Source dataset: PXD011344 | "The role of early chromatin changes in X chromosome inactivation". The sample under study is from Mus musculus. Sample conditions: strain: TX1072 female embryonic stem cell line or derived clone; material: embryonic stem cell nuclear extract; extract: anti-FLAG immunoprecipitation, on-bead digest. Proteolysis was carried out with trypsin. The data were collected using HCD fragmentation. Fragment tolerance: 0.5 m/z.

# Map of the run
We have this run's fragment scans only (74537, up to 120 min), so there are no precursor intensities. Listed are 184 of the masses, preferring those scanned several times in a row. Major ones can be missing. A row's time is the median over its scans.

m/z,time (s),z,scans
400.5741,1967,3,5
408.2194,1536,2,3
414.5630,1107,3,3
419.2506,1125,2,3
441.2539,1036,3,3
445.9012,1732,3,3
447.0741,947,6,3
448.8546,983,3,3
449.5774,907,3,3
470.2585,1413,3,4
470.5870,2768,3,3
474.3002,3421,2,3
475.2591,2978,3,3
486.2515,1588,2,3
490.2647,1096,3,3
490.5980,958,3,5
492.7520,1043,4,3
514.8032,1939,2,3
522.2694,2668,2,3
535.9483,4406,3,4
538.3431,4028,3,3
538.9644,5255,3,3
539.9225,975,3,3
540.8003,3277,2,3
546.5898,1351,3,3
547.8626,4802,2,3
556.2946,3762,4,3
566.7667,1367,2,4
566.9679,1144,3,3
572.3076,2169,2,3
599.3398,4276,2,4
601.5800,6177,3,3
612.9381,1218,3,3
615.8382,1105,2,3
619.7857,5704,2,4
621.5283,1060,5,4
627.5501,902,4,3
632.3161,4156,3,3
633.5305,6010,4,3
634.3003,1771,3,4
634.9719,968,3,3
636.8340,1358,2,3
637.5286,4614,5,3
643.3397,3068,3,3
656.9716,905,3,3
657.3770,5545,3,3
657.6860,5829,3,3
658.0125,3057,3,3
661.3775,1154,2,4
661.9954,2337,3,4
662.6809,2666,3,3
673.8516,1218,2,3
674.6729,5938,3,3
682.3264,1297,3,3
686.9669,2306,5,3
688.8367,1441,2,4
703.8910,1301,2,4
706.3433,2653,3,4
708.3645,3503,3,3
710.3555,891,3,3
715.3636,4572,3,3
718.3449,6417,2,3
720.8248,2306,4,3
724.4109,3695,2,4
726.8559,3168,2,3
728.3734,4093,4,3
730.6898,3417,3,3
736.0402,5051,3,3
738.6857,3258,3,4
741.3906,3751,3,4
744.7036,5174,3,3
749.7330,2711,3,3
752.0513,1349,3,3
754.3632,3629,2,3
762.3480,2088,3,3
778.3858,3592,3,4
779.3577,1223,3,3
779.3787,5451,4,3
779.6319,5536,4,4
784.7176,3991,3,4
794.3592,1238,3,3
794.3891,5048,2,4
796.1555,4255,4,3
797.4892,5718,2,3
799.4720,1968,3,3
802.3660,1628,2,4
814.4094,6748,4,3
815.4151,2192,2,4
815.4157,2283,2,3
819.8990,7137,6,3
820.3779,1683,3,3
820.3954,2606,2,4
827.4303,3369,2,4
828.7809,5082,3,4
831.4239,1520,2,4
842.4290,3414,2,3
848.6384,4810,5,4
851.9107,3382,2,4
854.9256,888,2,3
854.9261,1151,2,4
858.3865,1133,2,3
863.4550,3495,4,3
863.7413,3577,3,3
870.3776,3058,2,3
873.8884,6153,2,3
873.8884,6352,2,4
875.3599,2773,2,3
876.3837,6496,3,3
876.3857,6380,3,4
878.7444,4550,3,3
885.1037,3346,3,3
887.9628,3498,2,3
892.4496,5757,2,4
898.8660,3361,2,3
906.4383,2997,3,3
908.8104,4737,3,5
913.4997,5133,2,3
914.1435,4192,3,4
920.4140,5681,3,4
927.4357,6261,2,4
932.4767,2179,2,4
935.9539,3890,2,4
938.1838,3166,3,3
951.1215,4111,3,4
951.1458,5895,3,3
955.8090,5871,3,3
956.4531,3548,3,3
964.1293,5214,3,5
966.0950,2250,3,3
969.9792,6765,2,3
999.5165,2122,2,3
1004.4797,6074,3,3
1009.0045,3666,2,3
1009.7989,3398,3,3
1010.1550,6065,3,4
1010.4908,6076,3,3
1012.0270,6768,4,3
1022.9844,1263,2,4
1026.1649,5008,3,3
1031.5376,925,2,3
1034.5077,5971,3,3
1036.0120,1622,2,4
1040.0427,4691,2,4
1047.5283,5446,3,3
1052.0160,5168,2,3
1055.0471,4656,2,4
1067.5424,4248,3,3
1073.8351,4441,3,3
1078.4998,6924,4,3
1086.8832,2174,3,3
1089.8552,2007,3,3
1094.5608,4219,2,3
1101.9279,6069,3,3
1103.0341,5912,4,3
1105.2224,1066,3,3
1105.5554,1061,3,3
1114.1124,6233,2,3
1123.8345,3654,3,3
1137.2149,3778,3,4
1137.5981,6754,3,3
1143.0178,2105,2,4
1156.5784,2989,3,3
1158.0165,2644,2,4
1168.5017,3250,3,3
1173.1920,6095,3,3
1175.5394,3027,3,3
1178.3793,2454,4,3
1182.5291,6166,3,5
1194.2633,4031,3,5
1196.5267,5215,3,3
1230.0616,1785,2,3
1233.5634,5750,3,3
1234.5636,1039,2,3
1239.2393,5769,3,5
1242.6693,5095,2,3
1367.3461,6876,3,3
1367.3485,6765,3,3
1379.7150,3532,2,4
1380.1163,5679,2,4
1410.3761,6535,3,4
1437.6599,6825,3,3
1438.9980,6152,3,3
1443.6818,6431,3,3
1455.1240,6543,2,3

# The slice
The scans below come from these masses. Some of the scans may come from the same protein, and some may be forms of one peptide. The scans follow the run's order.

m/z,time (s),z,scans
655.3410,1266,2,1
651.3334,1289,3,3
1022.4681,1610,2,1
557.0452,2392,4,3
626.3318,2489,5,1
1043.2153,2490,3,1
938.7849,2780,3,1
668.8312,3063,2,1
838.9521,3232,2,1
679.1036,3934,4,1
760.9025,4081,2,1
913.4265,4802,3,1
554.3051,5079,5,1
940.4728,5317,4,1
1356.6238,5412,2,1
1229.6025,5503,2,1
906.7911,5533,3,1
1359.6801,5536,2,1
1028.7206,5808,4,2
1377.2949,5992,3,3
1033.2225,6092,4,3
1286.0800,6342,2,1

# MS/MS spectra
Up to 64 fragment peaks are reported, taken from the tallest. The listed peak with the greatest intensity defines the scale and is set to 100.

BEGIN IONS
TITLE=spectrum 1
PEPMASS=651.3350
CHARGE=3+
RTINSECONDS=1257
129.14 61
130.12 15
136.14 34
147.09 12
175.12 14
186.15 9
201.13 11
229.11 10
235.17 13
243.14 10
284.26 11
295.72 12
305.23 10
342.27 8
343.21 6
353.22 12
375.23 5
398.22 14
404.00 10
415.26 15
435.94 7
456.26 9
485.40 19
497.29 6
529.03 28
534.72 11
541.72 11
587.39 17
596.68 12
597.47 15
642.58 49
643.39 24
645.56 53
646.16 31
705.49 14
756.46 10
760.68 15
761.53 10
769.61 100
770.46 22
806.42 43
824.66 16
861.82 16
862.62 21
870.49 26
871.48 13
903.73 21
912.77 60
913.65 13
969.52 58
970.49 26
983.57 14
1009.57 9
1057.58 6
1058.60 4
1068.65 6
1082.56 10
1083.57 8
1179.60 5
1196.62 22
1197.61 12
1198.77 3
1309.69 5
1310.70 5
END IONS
Peak annotations:
| m/z | ion |
|---|---|
| 147.09 | y1 +K |
| 305.23 | y3 +TG |
| 295.72 | y5²⁺ +RE |
| 705.49 | y6 +D |
| 353.22 | y6²⁺ |
| 806.42 | y7 +T |
| 404.00 | y7²⁺ |
| 969.52 | y8 +Y |
| 485.40 | y8²⁺ |
| 1082.56 | y9 +L |
| 541.72 | y9²⁺ |
| 1196.62 | y10 +N |
| 1309.69 | y11 +I |
| 769.61 | y13²⁺ +PM |
| 861.82 | y15²⁺ +GQ |
| 912.77 | y16²⁺ +T |
| 415.26 | b4 |
| 756.46 | b7 +PMI |
| 870.49 | b8 +N |
| 435.94 | b8²⁺ |
| 983.57 | b9 +L |
| 129.14 | y1-H2O |
| 186.15 | y2-H2O |
| 1179.60 | y10-NH3 |
| 398.22 | b4-NH3 |
| 824.66 | b14²⁺ or y14-H2O²⁺ |
| 903.73 | b16²⁺ or y16-H2O²⁺ |
| 645.56 | precursor-H2O³⁺ |
| 136.14 | Imm-Y |
| 871.48 | b8 iso1 |
| 970.49 | y8 iso1 |
| 1083.57 | y9 iso1 |
| 1197.61 | y10 iso1 |
| 1310.70 | y11 iso1 |
First choice: KTGQPMINLYTDRETGK, high, 99%

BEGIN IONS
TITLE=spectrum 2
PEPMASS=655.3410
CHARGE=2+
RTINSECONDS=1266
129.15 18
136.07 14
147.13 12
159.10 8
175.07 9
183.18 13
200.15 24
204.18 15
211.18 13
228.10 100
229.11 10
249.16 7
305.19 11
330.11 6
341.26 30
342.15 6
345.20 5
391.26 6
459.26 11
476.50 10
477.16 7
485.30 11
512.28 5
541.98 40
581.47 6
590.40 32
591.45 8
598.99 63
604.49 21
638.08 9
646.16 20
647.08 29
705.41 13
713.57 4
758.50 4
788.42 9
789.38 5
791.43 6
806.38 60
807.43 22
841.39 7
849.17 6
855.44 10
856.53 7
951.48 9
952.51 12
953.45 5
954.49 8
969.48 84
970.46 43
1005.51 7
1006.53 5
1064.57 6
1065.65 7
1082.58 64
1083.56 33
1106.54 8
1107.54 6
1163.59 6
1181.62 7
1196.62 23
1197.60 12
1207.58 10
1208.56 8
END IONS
Against scan 1, this peptide measures about 642.32 Da lighter. Recurring here: scan 1's y3, y6, y7, y8, y8²⁺, y9, y9²⁺ and y10. Moved by the same mass: scan 1's b8 to 228.10 (b2 here), b9 to 341.26 (b3 here).
Peak annotations:
| m/z | ion |
|---|---|
| 147.13 | y1 +K |
| 204.18 | y2 +G |
| 305.19 | y3 +T |
| 590.40 | y5 +RE |
| 705.41 | y6 +D |
| 806.38 | y7 +T |
| 969.48 | y8 +Y |
| 485.30 | y8²⁺ |
| 1082.58 | y9 +L |
| 541.98 | y9²⁺ |
| 1196.62 | y10 +N |
| 598.99 | y10²⁺ |
| 228.10 | b2 +IN |
| 341.26 | b3 +L |
| 1005.51 | b8 |
| 1106.54 | b9 +T |
| 1163.59 | b10 +G |
| 129.15 | y1-H2O |
| 788.42 | y7-H2O |
| 951.48 | y8-H2O |
| 952.51 | y8-NH3 |
| 1064.57 | y9-H2O |
| 1065.65 | y9-NH3 |
| 211.18 | b2-NH3 |
| 200.15 | a2 |
| 136.07 | Imm-Y |
| 591.45 | y5 iso1 |
| 807.43 | y7 iso1 |
| 953.45 | y8-NH3 iso1 |
| 970.46 | y8 iso1 |
| 1006.53 | b8 iso1 |
| 1083.56 | y9 iso1 |
| 1107.54 | b9 iso1 |
| 1197.60 | y10 iso1 |
First choice: INLYTDRETGK, high, 99%

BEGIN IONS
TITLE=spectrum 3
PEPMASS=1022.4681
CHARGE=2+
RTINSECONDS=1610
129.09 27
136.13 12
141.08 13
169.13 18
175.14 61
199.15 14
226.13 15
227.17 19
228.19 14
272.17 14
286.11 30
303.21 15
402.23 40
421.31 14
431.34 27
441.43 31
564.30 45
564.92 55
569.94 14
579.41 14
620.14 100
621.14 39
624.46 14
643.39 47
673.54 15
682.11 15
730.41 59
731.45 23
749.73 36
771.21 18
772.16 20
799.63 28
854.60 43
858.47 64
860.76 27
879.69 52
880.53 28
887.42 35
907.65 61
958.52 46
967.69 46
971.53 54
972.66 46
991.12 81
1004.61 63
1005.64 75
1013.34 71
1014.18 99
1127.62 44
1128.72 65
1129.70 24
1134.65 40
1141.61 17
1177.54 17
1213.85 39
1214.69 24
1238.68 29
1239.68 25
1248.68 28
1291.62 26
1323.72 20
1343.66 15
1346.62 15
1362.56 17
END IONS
Peak annotations:
| m/z | ion |
|---|---|
| 175.14 | y1 +R |
| 303.21 | y2 +Q |
| 431.34 | y3 +K |
| 643.39 | y5 +PD |
| 730.41 | y6 +S |
| 858.47 | y7 +Q |
| 971.53 | y8 +I |
| 1134.65 | y9 +Y |
| 1248.68 | y10 +N |
| 1362.56 | y11 +N |
| 682.11 | y11²⁺ |
| 879.69 | y14²⁺ +YCE |
| 286.11 | b3 +VAD |
| 421.31 | a4 |
| 1013.34 | precursor-H2O²⁺ |
| 136.13 | Imm-Y |
| 731.45 | y6 iso1 |
First choice: VADYCENNYIQSPDKQR isolated at M+1, high, 99%

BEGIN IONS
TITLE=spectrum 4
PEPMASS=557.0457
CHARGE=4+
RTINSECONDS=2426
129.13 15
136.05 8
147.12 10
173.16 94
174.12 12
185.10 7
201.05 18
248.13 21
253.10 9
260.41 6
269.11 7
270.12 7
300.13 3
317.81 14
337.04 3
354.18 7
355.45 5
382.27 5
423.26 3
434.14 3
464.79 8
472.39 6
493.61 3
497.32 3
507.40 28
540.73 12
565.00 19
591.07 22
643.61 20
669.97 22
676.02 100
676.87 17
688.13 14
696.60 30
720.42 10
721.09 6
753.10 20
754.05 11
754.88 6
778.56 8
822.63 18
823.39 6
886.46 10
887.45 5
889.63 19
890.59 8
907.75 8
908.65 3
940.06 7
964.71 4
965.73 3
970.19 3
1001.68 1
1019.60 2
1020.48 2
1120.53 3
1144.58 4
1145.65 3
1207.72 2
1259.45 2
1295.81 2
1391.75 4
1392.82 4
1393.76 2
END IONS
Peak annotations:
| m/z | ion |
|---|---|
| 147.12 | y1 +K |
| 248.13 | y2 +T |
| 1019.60 | y8 |
| 1120.53 | y9 +T |
| 1207.72 | y10 +S |
| 1391.75 | y12 +PS |
| 696.60 | y12²⁺ |
| 464.79 | y12³⁺ |
| 822.63 | y14²⁺ +HD |
| 907.75 | y16²⁺ +GL |
| 964.71 | y17²⁺ +N |
| 643.61 | y17³⁺ |
| 676.02 | y18³⁺ +P |
| 201.05 | b2 +SI |
| 129.13 | y1-H2O |
| 472.39 | y4-H2O |
| 173.16 | a2 |
| 136.05 | Imm-Y |
| 1020.48 | y8 iso1 |
| 1392.82 | y12 iso1 |
First choice: SIPNGLHDPSSTYIRPLETK, high, 98%

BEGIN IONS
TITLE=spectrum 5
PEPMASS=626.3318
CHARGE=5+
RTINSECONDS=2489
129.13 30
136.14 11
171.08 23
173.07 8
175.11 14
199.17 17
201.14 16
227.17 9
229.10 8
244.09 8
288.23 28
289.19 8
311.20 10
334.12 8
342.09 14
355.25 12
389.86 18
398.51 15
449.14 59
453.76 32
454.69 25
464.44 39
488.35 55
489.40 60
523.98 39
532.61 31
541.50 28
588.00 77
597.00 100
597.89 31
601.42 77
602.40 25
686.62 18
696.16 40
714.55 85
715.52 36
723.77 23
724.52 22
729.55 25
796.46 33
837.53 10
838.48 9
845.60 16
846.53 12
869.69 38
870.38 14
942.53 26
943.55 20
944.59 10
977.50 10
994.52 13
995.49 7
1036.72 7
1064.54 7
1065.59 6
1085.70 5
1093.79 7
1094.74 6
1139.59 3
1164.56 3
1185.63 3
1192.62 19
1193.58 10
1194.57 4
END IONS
Peak annotations:
| m/z | ion |
|---|---|
| 175.11 | y1 +R |
| 288.23 | y2 +L |
| 488.35 | y4 +AE |
| 601.42 | y5 +L |
| 714.55 | y6 +L |
| 845.60 | y7 +M |
| 942.53 | y8 +P |
| 869.69 | y15²⁺ |
| 389.86 | b6²⁺ |
| 453.76 | b7²⁺ +Q |
| 977.50 | b8 +A |
| 489.40 | b8²⁺ |
| 1064.54 | b9 +S |
| 1192.62 | b10 +Q |
| 597.00 | b10²⁺ |
| 696.16 | b12²⁺ +PT |
| 1036.72 | b18²⁺ |
| 1093.79 | b19²⁺ +N |
| 729.55 | b19³⁺ |
| 355.25 | a3 |
| 1164.56 | a10 |
| 602.40 | y5 iso1 |
| 715.52 | y6 iso1 |
| 846.53 | y7 iso1 |
| 943.55 | y8 iso1 |
| 1065.59 | b9 iso1 |
| 1193.58 | b10 iso1 |
First choice: LRLEHEQASQPTPEKAQQNPMLLAELR, high, 99%

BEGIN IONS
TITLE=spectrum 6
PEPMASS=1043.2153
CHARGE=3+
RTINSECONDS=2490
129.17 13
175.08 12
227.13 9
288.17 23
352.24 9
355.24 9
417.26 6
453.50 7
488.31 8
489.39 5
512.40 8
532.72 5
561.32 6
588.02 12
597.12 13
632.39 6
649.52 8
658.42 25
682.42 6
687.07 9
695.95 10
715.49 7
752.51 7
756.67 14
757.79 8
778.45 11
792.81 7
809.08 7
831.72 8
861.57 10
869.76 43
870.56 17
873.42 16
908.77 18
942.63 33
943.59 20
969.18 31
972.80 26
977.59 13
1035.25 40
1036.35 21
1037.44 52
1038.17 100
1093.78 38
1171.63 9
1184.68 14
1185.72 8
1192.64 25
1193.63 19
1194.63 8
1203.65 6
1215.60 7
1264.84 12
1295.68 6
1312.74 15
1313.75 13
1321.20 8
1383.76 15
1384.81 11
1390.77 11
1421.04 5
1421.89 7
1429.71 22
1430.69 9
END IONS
The same neutral mass as scan 5, at another charge and at about the same time. Shared peaks include scan 5's b10²⁺, b12²⁺, b19²⁺, y1, y2, y4, y8 and y15²⁺.
Peak annotations:
| m/z | ion |
|---|---|
| 175.08 | y1 +R |
| 288.17 | y2 +L |
| 417.26 | y3 +E |
| 488.31 | y4 +A |
| 942.63 | y8 |
| 1184.68 | y10 +QN |
| 1312.74 | y11 +Q |
| 1383.76 | y12 +A |
| 756.67 | y13²⁺ +K |
| 869.76 | y15²⁺ +PE |
| 1429.71 | y25²⁺ |
| 512.40 | b4 |
| 649.52 | b5 +H |
| 778.45 | b6 +E |
| 977.59 | b8 +QA |
| 532.72 | b9²⁺ +S |
| 1192.64 | b10 +Q |
| 597.12 | b10²⁺ |
| 1390.77 | b12 +PT |
| 695.95 | b12²⁺ |
| 809.08 | b14²⁺ +PE |
| 908.77 | b16²⁺ +KA |
| 972.80 | b17²⁺ +Q |
| 1093.78 | b19²⁺ +QN |
| 1295.68 | y11-NH3 |
| 632.39 | b5-NH3 |
| 355.24 | a3 |
| 1037.44 | precursor-H2O³⁺ |
| 943.59 | y8 iso1 |
| 1185.72 | y10 iso1 |
| 1193.63 | b10 iso1 |
| 1313.75 | y11 iso1 |
| 1384.81 | y12 iso1 |
First choice: LRLEHEQASQPTPEKAQQNPMLLAELR, high, 99%

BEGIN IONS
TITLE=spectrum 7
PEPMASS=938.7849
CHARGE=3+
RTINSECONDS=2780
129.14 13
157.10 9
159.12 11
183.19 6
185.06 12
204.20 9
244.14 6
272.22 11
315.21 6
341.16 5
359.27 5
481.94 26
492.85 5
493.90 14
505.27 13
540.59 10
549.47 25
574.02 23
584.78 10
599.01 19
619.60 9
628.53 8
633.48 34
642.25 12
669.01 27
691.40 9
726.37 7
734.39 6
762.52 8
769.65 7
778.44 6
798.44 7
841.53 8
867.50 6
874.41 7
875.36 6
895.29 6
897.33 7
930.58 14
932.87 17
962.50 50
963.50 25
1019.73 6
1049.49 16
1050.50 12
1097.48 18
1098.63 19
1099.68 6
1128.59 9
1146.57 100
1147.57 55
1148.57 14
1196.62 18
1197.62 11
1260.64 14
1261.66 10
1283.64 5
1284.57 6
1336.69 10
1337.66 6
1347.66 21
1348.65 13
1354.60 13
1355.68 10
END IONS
Peak annotations:
| m/z | ion |
|---|---|
| 204.20 | y2 +GK |
| 505.27 | y5 +TAE |
| 691.40 | y7 +SV |
| 762.52 | y8 +A |
| 962.50 | y10 +PC |
| 481.94 | y10²⁺ |
| 1049.49 | y11 +S |
| 1146.57 | y12 +P |
| 574.02 | y12²⁺ |
| 1260.64 | y13 +N |
| 1347.66 | y14 +S |
| 726.37 | b6 |
| 841.53 | b7 +D |
| 1097.48 | b9 +QQ |
| 549.47 | b9²⁺ |
| 1196.62 | b10 +V |
| 599.01 | b10²⁺ |
| 1283.64 | b11 +S |
| 642.25 | b11²⁺ |
| 1354.60 | b12 +A |
| 734.39 | b13²⁺ +I |
| 129.14 | y1-H2O |
| 315.21 | y3-H2O |
| 1128.59 | y12-H2O |
| 633.48 | b11-H2O²⁺ |
| 1336.69 | b12-H2O |
| 874.41 | b16-H2O²⁺ |
| 272.22 | a2 |
| 932.87 | precursor-H2O³⁺ |
| 159.12 | Imm-W |
| 963.50 | y10 iso1 |
| 1050.50 | y11 iso1 |
| 1147.57 | y12 iso1 |
| 1197.62 | b10 iso1 |
| 1261.66 | y13 iso1 |
| 1348.65 | y14 iso1 |
| 1355.68 | b12 iso1 |
First choice: LWTHTSDQQVSAISNPSPCASVTAEGK, high, 99%

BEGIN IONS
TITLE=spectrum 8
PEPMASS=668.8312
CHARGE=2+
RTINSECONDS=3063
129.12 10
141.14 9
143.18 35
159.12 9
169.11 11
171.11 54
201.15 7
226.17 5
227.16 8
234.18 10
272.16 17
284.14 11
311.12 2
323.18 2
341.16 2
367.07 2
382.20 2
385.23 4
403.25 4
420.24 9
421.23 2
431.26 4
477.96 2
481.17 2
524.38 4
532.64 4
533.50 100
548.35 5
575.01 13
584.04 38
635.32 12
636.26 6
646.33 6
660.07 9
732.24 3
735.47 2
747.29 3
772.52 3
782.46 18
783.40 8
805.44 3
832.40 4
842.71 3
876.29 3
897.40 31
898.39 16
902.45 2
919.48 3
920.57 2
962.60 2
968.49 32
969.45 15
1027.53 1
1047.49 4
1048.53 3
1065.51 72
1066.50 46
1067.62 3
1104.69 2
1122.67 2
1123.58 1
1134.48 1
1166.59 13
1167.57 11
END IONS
Peak annotations:
| m/z | ion |
|---|---|
| 403.25 | y3 +LDR |
| 782.46 | y6 +SYE |
| 968.49 | y7 +W |
| 1065.51 | y8 +P |
| 533.50 | y8²⁺ |
| 272.16 | b3 +AIS |
| 805.44 | b7 |
| 385.23 | y3-H2O |
| 660.07 | precursor-H2O²⁺ |
| 159.12 | Imm-W |
| 783.40 | y6 iso1 |
| 969.45 | y7 iso1 |
| 1066.50 | y8 iso1 |
First choice: AISPWSYELDR, fairly high, 95%

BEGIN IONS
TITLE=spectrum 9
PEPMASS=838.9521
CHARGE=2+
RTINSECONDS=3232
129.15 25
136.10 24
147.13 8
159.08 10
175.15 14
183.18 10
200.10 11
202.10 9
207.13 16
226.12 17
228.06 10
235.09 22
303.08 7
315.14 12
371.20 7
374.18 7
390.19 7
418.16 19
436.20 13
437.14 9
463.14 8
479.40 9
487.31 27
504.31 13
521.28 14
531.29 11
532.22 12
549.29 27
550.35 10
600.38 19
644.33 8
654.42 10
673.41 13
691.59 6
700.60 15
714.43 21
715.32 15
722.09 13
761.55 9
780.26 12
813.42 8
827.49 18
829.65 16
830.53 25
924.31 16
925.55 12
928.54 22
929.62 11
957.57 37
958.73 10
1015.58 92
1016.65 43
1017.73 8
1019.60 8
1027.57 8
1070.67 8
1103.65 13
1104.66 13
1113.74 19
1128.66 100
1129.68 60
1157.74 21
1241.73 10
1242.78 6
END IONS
Peak annotations:
| m/z | ion |
|---|---|
| 175.15 | y1 +R |
| 303.08 | y2 +K |
| 374.18 | y3 +A |
| 600.38 | y5 +PE |
| 714.43 | y6 +N |
| 827.49 | y7 +L |
| 928.54 | y8 +T |
| 1015.58 | y9 +S |
| 1128.66 | y10 +I |
| 1241.73 | y11 +I |
| 722.09 | y13²⁺ +SN |
| 235.09 | b2 +SF |
| 436.20 | b4 +SN |
| 549.29 | b5 +I |
| 418.16 | b4-H2O |
| 531.29 | b5-H2O |
| 532.22 | b5-NH3 |
| 644.33 | b6-H2O |
| 207.13 | a2 |
| 521.28 | a5 |
| 550.35 | b5 iso1 |
| 929.62 | y8 iso1 |
| 1016.65 | y9 iso1 |
| 1129.68 | y10 iso1 |
| 1242.78 | y11 iso1 |
First choice: SFSNIISTLNPEAKR, high, 99%

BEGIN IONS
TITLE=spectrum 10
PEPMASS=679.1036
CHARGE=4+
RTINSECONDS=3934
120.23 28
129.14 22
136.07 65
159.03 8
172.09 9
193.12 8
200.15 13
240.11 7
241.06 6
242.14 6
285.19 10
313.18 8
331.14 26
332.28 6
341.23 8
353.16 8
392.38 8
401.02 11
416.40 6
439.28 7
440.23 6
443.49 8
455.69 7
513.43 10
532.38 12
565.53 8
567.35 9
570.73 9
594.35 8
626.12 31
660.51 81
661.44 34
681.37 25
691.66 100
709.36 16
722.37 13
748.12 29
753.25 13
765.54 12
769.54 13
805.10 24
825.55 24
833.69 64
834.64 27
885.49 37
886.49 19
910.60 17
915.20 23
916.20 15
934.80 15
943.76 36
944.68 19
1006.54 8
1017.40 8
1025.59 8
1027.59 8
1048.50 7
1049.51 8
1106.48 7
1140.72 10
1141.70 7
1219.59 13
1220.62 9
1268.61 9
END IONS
Peak annotations:
| m/z | ion |
|---|---|
| 416.40 | y3 +LRK |
| 660.51 | y5 +PF |
| 910.60 | y7 +HI |
| 1025.59 | y8 +D |
| 513.43 | y8²⁺ |
| 1140.72 | y9 +D |
| 1268.61 | y10 +Q |
| 691.66 | y11²⁺ +I |
| 748.12 | y12²⁺ +I |
| 805.10 | y13²⁺ +N |
| 833.69 | y14²⁺ +G |
| 915.20 | y15²⁺ +Y |
| 943.76 | y16²⁺ +G |
| 1017.40 | y17²⁺ +F |
| 439.28 | b3 +KYF |
| 567.35 | b4 +Q |
| 681.37 | b5 +N |
| 341.23 | b5²⁺ |
| 885.49 | b7 +FG |
| 443.49 | b7²⁺ |
| 1048.50 | b8 +Y |
| 1219.59 | b10 +GN |
| 1027.59 | b17²⁺ |
| 129.14 | y1-H2O |
| 285.19 | y2-H2O |
| 120.23 | Imm-F |
| 136.07 | Imm-Y |
| 661.44 | y5 iso1 |
| 886.49 | b7 iso1 |
| 1141.70 | y9 iso1 |
| 1220.62 | b10 iso1 |
First choice: KYFQNFGYGNIIQDDHIPFLRK, high, 99%

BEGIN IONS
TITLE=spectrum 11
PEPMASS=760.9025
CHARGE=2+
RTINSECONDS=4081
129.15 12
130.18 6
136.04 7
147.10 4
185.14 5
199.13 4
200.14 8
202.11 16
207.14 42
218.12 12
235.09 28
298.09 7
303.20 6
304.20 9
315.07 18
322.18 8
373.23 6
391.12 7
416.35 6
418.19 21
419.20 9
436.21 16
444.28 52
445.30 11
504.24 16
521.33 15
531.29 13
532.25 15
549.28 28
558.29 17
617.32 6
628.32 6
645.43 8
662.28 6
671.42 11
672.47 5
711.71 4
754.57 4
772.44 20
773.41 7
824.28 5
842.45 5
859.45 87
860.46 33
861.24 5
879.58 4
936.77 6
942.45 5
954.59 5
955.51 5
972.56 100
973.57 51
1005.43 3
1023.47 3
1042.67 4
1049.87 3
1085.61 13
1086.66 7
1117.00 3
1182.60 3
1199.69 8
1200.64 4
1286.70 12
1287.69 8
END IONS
Compared with scan 9, this peptide measures about 156.10 Da lighter. The peaks in common include that scan's b2, b4 and b5. Shifted by that mass: that scan's y2 to 147.10 (y1 here), y3 to 218.12 (y2 here), y5 to 444.28 (y4 here), y6 to 558.29 (y5 here), y7 to 671.42 (y6 here).
Peak annotations:
| m/z | ion |
|---|---|
| 147.10 | y1 +K |
| 218.12 | y2 +A |
| 444.28 | y4 +PE |
| 558.29 | y5 +N |
| 671.42 | y6 +L |
| 772.44 | y7 +T |
| 859.45 | y8 +S |
| 972.56 | y9 +I |
| 1085.61 | y10 +I |
| 1199.69 | y11 +N |
| 1286.70 | y12 +S |
| 235.09 | b2 +SF |
| 322.18 | b3 +S |
| 436.21 | b4 +N |
| 549.28 | b5 +I |
| 662.28 | b6 +I |
| 129.15 | y1-H2O |
| 200.14 | y2-H2O |
| 842.45 | y8-NH3 |
| 954.59 | y9-H2O |
| 1182.60 | y11-NH3 |
| 304.20 | b3-H2O |
| 418.19 | b4-H2O |
| 531.29 | b5-H2O |
| 532.25 | b5-NH3 |
| 645.43 | b6-NH3 |
| 207.14 | a2 |
| 521.33 | a5 |
| 445.30 | y4 iso1 |
| 672.47 | y6 iso1 |
| 773.41 | y7 iso1 |
| 860.46 | y8 iso1 |
| 973.57 | y9 iso1 |
| 1086.66 | y10 iso1 |
| 1200.64 | y11 iso1 |
| 1287.69 | y12 iso1 |
First choice: SFSNIISTLNPEAK, high, 99%

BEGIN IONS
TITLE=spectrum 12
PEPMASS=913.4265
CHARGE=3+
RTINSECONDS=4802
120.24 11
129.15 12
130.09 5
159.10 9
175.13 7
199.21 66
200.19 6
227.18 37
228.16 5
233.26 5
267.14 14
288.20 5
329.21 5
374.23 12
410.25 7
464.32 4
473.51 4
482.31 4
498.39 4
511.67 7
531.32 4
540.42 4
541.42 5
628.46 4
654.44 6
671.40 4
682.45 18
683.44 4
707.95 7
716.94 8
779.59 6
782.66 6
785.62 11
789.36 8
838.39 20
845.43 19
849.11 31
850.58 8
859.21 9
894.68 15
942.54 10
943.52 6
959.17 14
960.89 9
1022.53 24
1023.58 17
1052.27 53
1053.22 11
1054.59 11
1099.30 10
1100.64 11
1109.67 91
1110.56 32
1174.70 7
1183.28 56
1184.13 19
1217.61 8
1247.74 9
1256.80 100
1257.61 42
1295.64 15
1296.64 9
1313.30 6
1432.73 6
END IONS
Peak annotations:
| m/z | ion |
|---|---|
| 175.13 | y1 +R |
| 482.31 | y4 +YGS |
| 682.45 | y6 +SL |
| 1295.64 | y11 |
| 1432.73 | y12 +H |
| 716.94 | y12²⁺ |
| 785.62 | y13²⁺ +H |
| 894.68 | y15²⁺ +AF |
| 959.17 | y16²⁺ +E |
| 1052.27 | y18²⁺ +GE |
| 1183.28 | y20²⁺ +FD |
| 789.36 | y20³⁺ |
| 1256.80 | y21²⁺ +F |
| 838.39 | y21³⁺ |
| 1313.30 | y22²⁺ +I |
| 227.18 | b2 +LI |
| 374.23 | b3 +F |
| 464.32 | y4-H2O |
| 707.95 | y12-H2O²⁺ |
| 1100.64 | y19-H2O²⁺ |
| 1247.74 | y21-H2O²⁺ |
| 199.21 | a2 |
| 859.21 | y14²⁺ or b14²⁺ |
| 1022.53 | y9 or b9 |
| 1109.67 | y19²⁺ or y10 |
| 120.24 | Imm-F |
| 159.10 | Imm-W |
| 683.44 | y6 iso1 |
| 1296.64 | y11 iso1 |
First choice: LIFFDGEEAFHHWSPQDSLYGSR, high, 99%

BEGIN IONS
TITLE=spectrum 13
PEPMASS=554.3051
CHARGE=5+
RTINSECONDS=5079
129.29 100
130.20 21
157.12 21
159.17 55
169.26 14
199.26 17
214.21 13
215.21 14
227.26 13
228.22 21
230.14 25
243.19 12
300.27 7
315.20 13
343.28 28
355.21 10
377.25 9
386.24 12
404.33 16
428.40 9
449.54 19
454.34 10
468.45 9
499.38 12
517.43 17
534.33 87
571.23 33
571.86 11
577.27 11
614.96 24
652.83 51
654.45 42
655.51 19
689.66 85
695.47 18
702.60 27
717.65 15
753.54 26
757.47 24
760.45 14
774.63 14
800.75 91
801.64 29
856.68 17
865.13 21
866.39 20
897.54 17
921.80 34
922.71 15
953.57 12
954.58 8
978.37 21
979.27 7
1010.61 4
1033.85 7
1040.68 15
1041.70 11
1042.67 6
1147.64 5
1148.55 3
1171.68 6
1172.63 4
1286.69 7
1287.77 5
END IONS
Peak annotations:
| m/z | ion |
|---|---|
| 404.33 | y4 |
| 760.45 | y7 +LQD |
| 897.54 | y8 +H |
| 449.54 | y8²⁺ |
| 1010.61 | y9 +I |
| 1147.64 | y10 +H |
| 702.60 | y12²⁺ +KQ |
| 800.75 | y14²⁺ +PV |
| 534.33 | y14³⁺ |
| 865.13 | y15²⁺ +E |
| 577.27 | y15³⁺ |
| 921.80 | y16²⁺ +L |
| 614.96 | y16³⁺ |
| 978.37 | y17²⁺ +I |
| 652.83 | y17³⁺ |
| 757.47 | y19³⁺ +WQ |
| 157.12 | b2 +GV |
| 499.38 | b5 +NDL |
| 243.19 | a3 |
| 129.29 | a2 or y1-H2O |
| 386.24 | b4 or y4-H2O |
| 159.17 | Imm-W |
| 1148.55 | y10 iso1 |
First choice: GVNDLWQILEPVKQHIHLQDLSGK, high, 99%

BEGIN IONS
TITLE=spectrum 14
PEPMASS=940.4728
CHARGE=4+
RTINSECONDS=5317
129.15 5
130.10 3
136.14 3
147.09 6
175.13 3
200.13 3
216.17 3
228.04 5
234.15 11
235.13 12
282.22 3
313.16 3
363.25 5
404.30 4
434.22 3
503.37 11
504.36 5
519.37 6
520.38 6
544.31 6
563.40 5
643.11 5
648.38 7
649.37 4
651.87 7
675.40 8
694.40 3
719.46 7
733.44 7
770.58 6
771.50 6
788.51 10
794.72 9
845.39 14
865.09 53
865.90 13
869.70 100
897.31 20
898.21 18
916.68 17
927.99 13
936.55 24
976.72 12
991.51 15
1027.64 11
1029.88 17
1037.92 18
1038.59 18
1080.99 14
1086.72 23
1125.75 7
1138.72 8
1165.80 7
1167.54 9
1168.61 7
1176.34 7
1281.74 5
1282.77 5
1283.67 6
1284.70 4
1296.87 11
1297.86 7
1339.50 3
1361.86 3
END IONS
Peak annotations:
| m/z | ion |
|---|---|
| 147.09 | y1 +K |
| 234.15 | y2 +S |
| 404.30 | y4 +GL |
| 503.37 | y5 +V |
| 675.40 | y7 +GD |
| 788.51 | y8 +L |
| 1038.59 | y10 +HL |
| 1125.75 | y11 +S |
| 563.40 | y11²⁺ |
| 1283.67 | y13 +GT |
| 916.68 | y19²⁺ |
| 1086.72 | y22²⁺ +LNL |
| 1296.87 | y26²⁺ |
| 865.09 | y26³⁺ |
| 976.72 | y29³⁺ +FGM |
| 648.38 | b6 |
| 719.46 | b7 +A |
| 1167.54 | b11 |
| 794.72 | b15²⁺ |
| 845.39 | b25³⁺ |
| 991.51 | b29³⁺ |
| 129.15 | y1-H2O |
| 216.17 | y2-H2O |
| 1037.92 | b19²⁺ or y31³⁺ |
| 1168.61 | b11 iso1 |
| 1284.70 | y13 iso1 |
First choice: GLDPHQALFGMPGEHLNLFGGASEGTSHLLGDVGLSK, high, 99%

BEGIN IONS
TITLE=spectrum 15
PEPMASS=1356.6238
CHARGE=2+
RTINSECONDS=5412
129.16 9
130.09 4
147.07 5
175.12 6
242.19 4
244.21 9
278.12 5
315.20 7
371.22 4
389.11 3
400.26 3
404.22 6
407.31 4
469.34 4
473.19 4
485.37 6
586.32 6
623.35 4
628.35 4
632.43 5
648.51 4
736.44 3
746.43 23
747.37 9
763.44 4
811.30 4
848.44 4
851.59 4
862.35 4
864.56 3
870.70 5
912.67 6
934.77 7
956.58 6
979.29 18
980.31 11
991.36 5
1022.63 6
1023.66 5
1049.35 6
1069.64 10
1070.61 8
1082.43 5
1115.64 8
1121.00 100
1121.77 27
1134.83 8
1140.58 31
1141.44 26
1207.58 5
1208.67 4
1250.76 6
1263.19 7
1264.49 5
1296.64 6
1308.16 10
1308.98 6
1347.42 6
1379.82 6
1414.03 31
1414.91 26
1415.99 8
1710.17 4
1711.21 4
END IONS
Peak annotations:
| m/z | ion |
|---|---|
| 147.07 | y1 +K |
| 244.21 | y2 +P |
| 485.37 | y5 +GIA |
| 632.43 | y6 +F |
| 848.44 | y8 +SE |
| 864.56 | y15²⁺ |
| 1263.19 | y23²⁺ |
| 473.19 | b5 |
| 586.32 | b6 +L |
| 129.16 | y1-H2O |
| 851.59 | b9-H2O |
| 956.58 | a10 |
First choice: ADKSALGPEDFMDEEDLSEFGIAPK isolated at M+1, fairly high, 90%

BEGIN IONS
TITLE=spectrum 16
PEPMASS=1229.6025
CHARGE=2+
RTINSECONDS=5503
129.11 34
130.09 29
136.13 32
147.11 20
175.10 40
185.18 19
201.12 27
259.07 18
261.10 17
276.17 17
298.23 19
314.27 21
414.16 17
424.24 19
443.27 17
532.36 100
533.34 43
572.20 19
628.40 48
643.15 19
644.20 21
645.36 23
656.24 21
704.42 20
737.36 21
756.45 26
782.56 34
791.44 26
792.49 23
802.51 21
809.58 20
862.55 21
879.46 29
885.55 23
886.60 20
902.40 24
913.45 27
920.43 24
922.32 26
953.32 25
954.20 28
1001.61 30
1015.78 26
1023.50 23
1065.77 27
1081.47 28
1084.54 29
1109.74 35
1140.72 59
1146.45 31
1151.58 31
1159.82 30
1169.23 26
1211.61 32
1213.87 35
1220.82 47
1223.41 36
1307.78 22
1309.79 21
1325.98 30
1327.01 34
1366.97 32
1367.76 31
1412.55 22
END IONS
Peak annotations:
| m/z | ion |
|---|---|
| 175.10 | y1 +R |
| 532.36 | y4 +PFL |
| 645.36 | y5 +I |
| 782.56 | y6 +H |
| 1140.72 | y9 +QDD |
| 1366.97 | y11 +II |
| 953.32 | y16²⁺ |
| 920.43 | b7 |
| 902.40 | b7-H2O |
| 879.46 | y15²⁺ or y7-H2O |
| 533.34 | y4 iso1 |
First choice: YFQNFGYGNIIQDDHIPFLR isolated at M+1, medium, 65%

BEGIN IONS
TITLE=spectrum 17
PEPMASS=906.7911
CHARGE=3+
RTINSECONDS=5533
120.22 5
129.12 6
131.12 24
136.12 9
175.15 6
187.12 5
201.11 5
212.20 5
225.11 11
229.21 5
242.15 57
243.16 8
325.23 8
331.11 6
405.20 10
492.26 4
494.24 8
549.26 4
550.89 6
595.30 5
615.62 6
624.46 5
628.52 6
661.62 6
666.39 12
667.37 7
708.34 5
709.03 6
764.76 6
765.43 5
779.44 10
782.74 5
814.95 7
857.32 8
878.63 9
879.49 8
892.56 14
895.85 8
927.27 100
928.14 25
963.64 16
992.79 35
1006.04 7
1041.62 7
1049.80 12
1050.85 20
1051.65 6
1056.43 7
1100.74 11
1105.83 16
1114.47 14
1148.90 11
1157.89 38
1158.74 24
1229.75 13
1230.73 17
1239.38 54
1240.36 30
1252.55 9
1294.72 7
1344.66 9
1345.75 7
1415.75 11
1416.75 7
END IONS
Peak annotations:
| m/z | ion |
|---|---|
| 175.15 | y1 +R |
| 595.30 | y5 |
| 666.39 | y6 +A |
| 779.44 | y7 +I |
| 892.56 | y8 +L |
| 963.64 | y9 +A |
| 1100.74 | y10 +H |
| 550.89 | y10²⁺ |
| 1229.75 | y11 +E |
| 615.62 | y11²⁺ |
| 1344.66 | y12 +D |
| 1415.75 | y13 +A |
| 708.34 | y13²⁺ |
| 927.27 | y17²⁺ |
| 992.79 | y18²⁺ +M |
| 1114.47 | y20²⁺ +QD |
| 1157.89 | y21²⁺ +S |
| 1239.38 | y22²⁺ +Y |
| 242.15 | b2 +LQ |
| 405.20 | b3 +Y |
| 492.26 | b4 +S |
| 229.21 | y2-NH3 |
| 225.11 | b2-NH3 |
| 878.63 | y16²⁺ or b15²⁺ |
| 1105.83 | y20-NH3²⁺ or b20²⁺ |
| 136.12 | Imm-Y |
| 667.37 | y6 iso1 |
| 1345.75 | y12 iso1 |
| 1416.75 | y13 iso1 |
First choice: LQYSQDMPNLLADEHALIASYVAR, high, 99%

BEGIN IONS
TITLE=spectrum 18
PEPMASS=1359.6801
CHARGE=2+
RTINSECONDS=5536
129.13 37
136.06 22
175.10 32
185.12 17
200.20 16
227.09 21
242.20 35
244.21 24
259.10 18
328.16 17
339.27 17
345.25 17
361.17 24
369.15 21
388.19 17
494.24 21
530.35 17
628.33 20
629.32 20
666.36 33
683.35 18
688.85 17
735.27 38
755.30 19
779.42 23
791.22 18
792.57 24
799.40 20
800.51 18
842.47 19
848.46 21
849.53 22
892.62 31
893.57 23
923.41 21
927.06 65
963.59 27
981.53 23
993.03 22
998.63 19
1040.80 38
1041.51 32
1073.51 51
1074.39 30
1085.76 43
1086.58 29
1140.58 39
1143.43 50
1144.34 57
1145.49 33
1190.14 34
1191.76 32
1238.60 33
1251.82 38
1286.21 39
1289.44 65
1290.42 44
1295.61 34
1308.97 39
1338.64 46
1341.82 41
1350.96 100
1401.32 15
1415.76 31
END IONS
The same neutral mass as scan 17, in a different charge state and at about the same time. Recurring here: that scan's b2, y1, y6, y7, y8, y9, y13 and y17²⁺.
Peak annotations:
| m/z | ion |
|---|---|
| 175.10 | y1 +R |
| 345.25 | y3 +VA |
| 666.36 | y6 +ASY |
| 779.42 | y7 +I |
| 892.62 | y8 +L |
| 963.59 | y9 +A |
| 1415.76 | y13 |
| 927.06 | y17²⁺ |
| 242.20 | b2 +LQ |
| 735.27 | b6 |
| 328.16 | y3-NH3 |
| 388.19 | b3-NH3 |
| 848.46 | b7-H2O |
| 1350.96 | precursor-H2O²⁺ |
| 136.06 | Imm-Y |
| 893.57 | y8 iso1 |
First choice: LQYSQDMPNLLADEHALIASYVAR, fairly high, 90%

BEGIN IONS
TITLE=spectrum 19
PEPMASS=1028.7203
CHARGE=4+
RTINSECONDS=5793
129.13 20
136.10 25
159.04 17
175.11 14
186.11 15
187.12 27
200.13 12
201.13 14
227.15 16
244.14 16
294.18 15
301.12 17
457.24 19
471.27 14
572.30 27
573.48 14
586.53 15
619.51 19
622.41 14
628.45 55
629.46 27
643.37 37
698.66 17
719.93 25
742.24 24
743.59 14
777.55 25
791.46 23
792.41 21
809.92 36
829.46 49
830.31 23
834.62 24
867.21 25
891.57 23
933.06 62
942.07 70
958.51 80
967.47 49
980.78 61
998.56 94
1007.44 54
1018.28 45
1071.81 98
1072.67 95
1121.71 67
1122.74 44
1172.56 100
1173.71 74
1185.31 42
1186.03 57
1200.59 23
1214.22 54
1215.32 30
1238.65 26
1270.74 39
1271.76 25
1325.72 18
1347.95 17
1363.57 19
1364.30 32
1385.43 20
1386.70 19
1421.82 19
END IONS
Peak annotations: no assignments
First choice: none found

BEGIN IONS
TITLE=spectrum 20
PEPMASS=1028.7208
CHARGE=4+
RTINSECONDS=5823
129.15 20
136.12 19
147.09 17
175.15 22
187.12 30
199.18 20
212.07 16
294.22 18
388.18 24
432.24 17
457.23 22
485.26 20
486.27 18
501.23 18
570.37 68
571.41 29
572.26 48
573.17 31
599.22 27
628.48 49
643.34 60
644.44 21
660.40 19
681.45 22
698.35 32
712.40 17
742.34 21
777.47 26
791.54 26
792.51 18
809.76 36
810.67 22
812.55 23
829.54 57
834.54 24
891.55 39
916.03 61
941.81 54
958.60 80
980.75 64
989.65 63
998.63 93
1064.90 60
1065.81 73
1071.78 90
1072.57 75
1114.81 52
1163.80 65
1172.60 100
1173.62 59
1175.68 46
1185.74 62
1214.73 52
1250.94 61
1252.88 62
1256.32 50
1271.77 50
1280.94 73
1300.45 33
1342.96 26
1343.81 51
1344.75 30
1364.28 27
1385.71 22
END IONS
Peak annotations:
| m/z | ion |
|---|---|
| 147.09 | y1 +K |
| 294.22 | y2 +F |
| 457.23 | y3 +Y |
| 572.26 | y4 +D |
| 643.34 | y5 +A |
| 742.34 | y6 +V |
| 829.54 | y7 +S |
| 958.60 | y8 +E |
| 1071.78 | y9 +I |
| 1172.60 | y10 +T |
| 1271.77 | y11 +V |
| 1385.71 | y12 +N |
| 388.18 | b4 |
| 681.45 | b6 +RH |
| 628.48 | b11²⁺ |
| 1214.73 | b22²⁺ |
| 1364.28 | b25²⁺ +LGE |
| 129.15 | y1-H2O |
| 812.55 | y7-NH3 |
| 136.12 | Imm-Y |
| 644.44 | y5 iso1 |
| 1173.62 | y10 iso1 |
First choice: DQGSRHDSEQDN(-nh3)SDNNTIFVQGLGENVTIESVADYFK, very low, 15%; alternatively DQGSRHDSEQDNSDN(-nh3)NTIFVQGLGENVTIESVADYFK, very low, 10%; alternatively DQGSRHDSEQ(-nh3)DNSDNNTIFVQGLGENVTIESVADYFK, very low, 5%
The peaks do not settle the modification site.

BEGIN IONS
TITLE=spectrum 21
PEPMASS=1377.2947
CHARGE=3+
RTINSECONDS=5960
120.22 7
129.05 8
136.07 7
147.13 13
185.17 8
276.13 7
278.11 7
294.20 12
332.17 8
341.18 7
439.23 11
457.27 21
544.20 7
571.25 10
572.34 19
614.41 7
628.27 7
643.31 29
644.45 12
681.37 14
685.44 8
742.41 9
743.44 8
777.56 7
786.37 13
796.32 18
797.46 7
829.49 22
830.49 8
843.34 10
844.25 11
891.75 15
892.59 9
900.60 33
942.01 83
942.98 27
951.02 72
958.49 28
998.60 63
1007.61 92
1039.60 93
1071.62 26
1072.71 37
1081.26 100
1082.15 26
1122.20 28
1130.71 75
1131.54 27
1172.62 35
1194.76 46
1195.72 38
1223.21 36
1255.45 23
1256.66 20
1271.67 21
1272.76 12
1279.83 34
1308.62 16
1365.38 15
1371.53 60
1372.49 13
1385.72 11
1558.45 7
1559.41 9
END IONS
Peak annotations:
| m/z | ion |
|---|---|
| 147.13 | y1 +K |
| 294.20 | y2 +F |
| 457.27 | y3 +Y |
| 572.34 | y4 +D |
| 643.31 | y5 +A |
| 742.41 | y6 +V |
| 829.49 | y7 +S |
| 958.49 | y8 +E |
| 1071.62 | y9 +I |
| 1172.62 | y10 +T |
| 1271.67 | y11 +V |
| 1385.72 | y12 +N |
| 1559.41 | y28²⁺ |
| 544.20 | b5 |
| 681.37 | b6 +H |
| 341.18 | b6²⁺ |
| 796.32 | b7 +D |
| 1255.45 | b11 |
| 628.27 | b11²⁺ |
| 685.44 | b12²⁺ +N |
| 843.34 | b15²⁺ +SDN |
| 900.60 | b16²⁺ +N |
| 951.02 | b17²⁺ +T |
| 1007.61 | b18²⁺ +I |
| 1081.26 | b19²⁺ +F |
| 1130.71 | b20²⁺ +V |
| 1194.76 | b21²⁺ +Q |
| 129.05 | y1-H2O |
| 276.13 | y2-H2O |
| 439.23 | y3-H2O |
| 998.60 | b18-H2O²⁺ |
| 786.37 | b14²⁺ or y14²⁺ |
| 1279.83 | y23²⁺ or b23²⁺ |
| 120.22 | Imm-F |
| 136.07 | Imm-Y |
| 644.45 | y5 iso1 |
| 797.46 | b7 iso1 |
| 830.49 | y7 iso1 |
| 1272.76 | y11 iso1 |
First choice: DQGSRHDSEQDNSDNNTIFVQGLGENVTIESVADYFK isolated at M+1, fairly high, 85%

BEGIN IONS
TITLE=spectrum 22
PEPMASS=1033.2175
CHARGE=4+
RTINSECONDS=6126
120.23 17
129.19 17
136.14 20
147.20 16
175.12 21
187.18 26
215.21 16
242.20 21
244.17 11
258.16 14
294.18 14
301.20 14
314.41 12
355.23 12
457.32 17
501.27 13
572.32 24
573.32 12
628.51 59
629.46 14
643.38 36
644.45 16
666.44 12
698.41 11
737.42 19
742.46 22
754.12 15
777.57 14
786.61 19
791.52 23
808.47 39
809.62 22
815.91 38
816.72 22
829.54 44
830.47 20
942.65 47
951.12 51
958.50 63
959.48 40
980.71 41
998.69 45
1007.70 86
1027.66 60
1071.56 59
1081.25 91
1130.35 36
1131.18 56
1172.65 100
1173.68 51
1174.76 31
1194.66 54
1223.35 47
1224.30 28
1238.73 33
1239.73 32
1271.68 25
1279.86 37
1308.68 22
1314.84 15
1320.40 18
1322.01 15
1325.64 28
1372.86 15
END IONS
Peak annotations:
| m/z | ion |
|---|---|
| 147.20 | y1 +K |
| 294.18 | y2 +F |
| 457.32 | y3 +Y |
| 572.32 | y4 +D |
| 643.38 | y5 +A |
| 742.46 | y6 +V |
| 829.54 | y7 +S |
| 958.50 | y8 +E |
| 1071.56 | y9 +I |
| 1172.65 | y10 +T |
| 1271.68 | y11 +V |
| 244.17 | b2 +DQ |
| 301.20 | b3 +G |
| 628.51 | b11²⁺ |
| 1081.25 | b19²⁺ |
| 1131.18 | b20²⁺ +V |
| 1308.68 | b24²⁺ |
| 129.19 | y1-H2O |
| 786.61 | y14²⁺ or b14²⁺ |
| 120.23 | Imm-F |
| 136.14 | Imm-Y |
| 573.32 | y4 iso1 |
| 644.45 | y5 iso1 |
| 830.47 | y7 iso1 |
| 959.48 | y8 iso1 |
| 1173.68 | y10 iso1 |
First choice: DQGSRHDSEQDNSDN(deam)NTIFVQGLGENVTIESVADYFK, very low, 25%; alternatively DQGSRHDSEQDN(deam)SDNNTIFVQGLGENVTIESVADYFK, very low, 20%; alternatively DQGSRHDSEQ(deam)DNSDNNTIFVQGLGENVTIESVADYFK, very low, 20%; alternatively DQGSRHDSEQDNSDNN(deam)TIFVQGLGENVTIESVADYFK, very low, 10%
The peaks do not settle the modification site.

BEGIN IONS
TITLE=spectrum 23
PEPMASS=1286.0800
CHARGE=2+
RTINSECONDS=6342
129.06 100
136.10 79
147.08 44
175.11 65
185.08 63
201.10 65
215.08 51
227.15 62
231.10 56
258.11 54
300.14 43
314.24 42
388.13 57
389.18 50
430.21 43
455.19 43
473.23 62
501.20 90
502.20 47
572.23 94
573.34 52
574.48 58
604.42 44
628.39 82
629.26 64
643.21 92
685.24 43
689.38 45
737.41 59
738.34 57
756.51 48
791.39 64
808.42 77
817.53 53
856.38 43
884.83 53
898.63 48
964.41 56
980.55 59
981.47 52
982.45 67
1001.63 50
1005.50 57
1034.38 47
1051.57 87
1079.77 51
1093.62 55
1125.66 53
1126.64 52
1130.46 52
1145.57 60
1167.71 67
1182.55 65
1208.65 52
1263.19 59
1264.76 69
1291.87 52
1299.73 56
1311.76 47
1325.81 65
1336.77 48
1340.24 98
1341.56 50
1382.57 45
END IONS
Peak annotations: no assignments
First choice: none found

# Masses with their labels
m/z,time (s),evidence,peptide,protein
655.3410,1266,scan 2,INLYTDRETGK,Fus
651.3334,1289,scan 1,KTGQPMINLYTDRETGK,Fus
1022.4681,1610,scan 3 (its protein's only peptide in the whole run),VADYCENNYIQSPDKQR isolated at M+1,Abi2 (rests on one peptide)
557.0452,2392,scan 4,SIPNGLHDPSSTYIRPLETK,Ccdc85c
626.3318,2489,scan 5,LRLEHEQASQPTPEKAQQNPMLLAELR,Dtnb
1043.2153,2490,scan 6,LRLEHEQASQPTPEKAQQNPMLLAELR,Dtnb
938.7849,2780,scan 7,LWTHTSDQQVSAISNPSPCASVTAEGK,Ndc1
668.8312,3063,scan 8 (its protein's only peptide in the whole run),AISPWSYELDR,Il25 (rests on one peptide)
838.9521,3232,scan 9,SFSNIISTLNPEAKR,Qpct
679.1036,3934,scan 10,KYFQNFGYGNIIQDDHIPFLRK,Qpct
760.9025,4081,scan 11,SFSNIISTLNPEAK,Qpct
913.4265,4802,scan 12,LIFFDGEEAFHHWSPQDSLYGSR,Qpct
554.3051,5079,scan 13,GVNDLWQILEPVKQHIHLQDLSGK,Gen1
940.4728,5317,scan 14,GLDPHQALFGMPGEHLNLFGGASEGTSHLLGDVGLSK,Gpatch1
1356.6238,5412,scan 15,ADKSALGPEDFMDEEDLSEFGIAPK isolated at M+1,Gpatch1
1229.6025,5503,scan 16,YFQNFGYGNIIQDDHIPFLR isolated at M+1 (uncertain),"Qpct, if the peptide is right"
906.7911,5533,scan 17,LQYSQDMPNLLADEHALIASYVAR,Dtnb
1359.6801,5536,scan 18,LQYSQDMPNLLADEHALIASYVAR,Dtnb
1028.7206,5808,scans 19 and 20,DQGSRHDSEQDN(-nh3)SDNNTIFVQGLGENVTIESVADYFK (only a guess),"Fus, if the peptide is right"
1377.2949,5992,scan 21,DQGSRHDSEQDNSDNNTIFVQGLGENVTIESVADYFK isolated at M+1,Fus
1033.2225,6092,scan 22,DQGSRHDSEQDNSDN(deam)NTIFVQGLGENVTIESVADYFK (only a guess),"Fus, if the peptide is right"
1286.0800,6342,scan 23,no label,-

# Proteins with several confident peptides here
- Scans 1, 2 and 21: 3 peptides of RNA-binding protein FUS (Fus, P56959). These scans cover residues 263-299 and 309-325 of its 518 residues. Scans 20 and 22 may belong here too.
- Scans 5, 6, 17 and 18: 2 peptides of Dystrobrevin beta (Dtnb, O70585). These scans cover residues 361-384 and 457-483 of its 659 residues.
- Scans 9, 10, 11 and 12: 4 peptides of Glutaminyl-peptide cyclotransferase (Qpct, Q9CYK2). These scans cover residues 120-134, 196-218 and 293-314 of its 362 residues. Scan 16 may belong here too.
- Scans 14 and 15: 2 peptides of G patch domain-containing protein 1 (Gpatch1, Q9DBM1). These scans cover residues 84-108 and 240-276 of its 930 residues.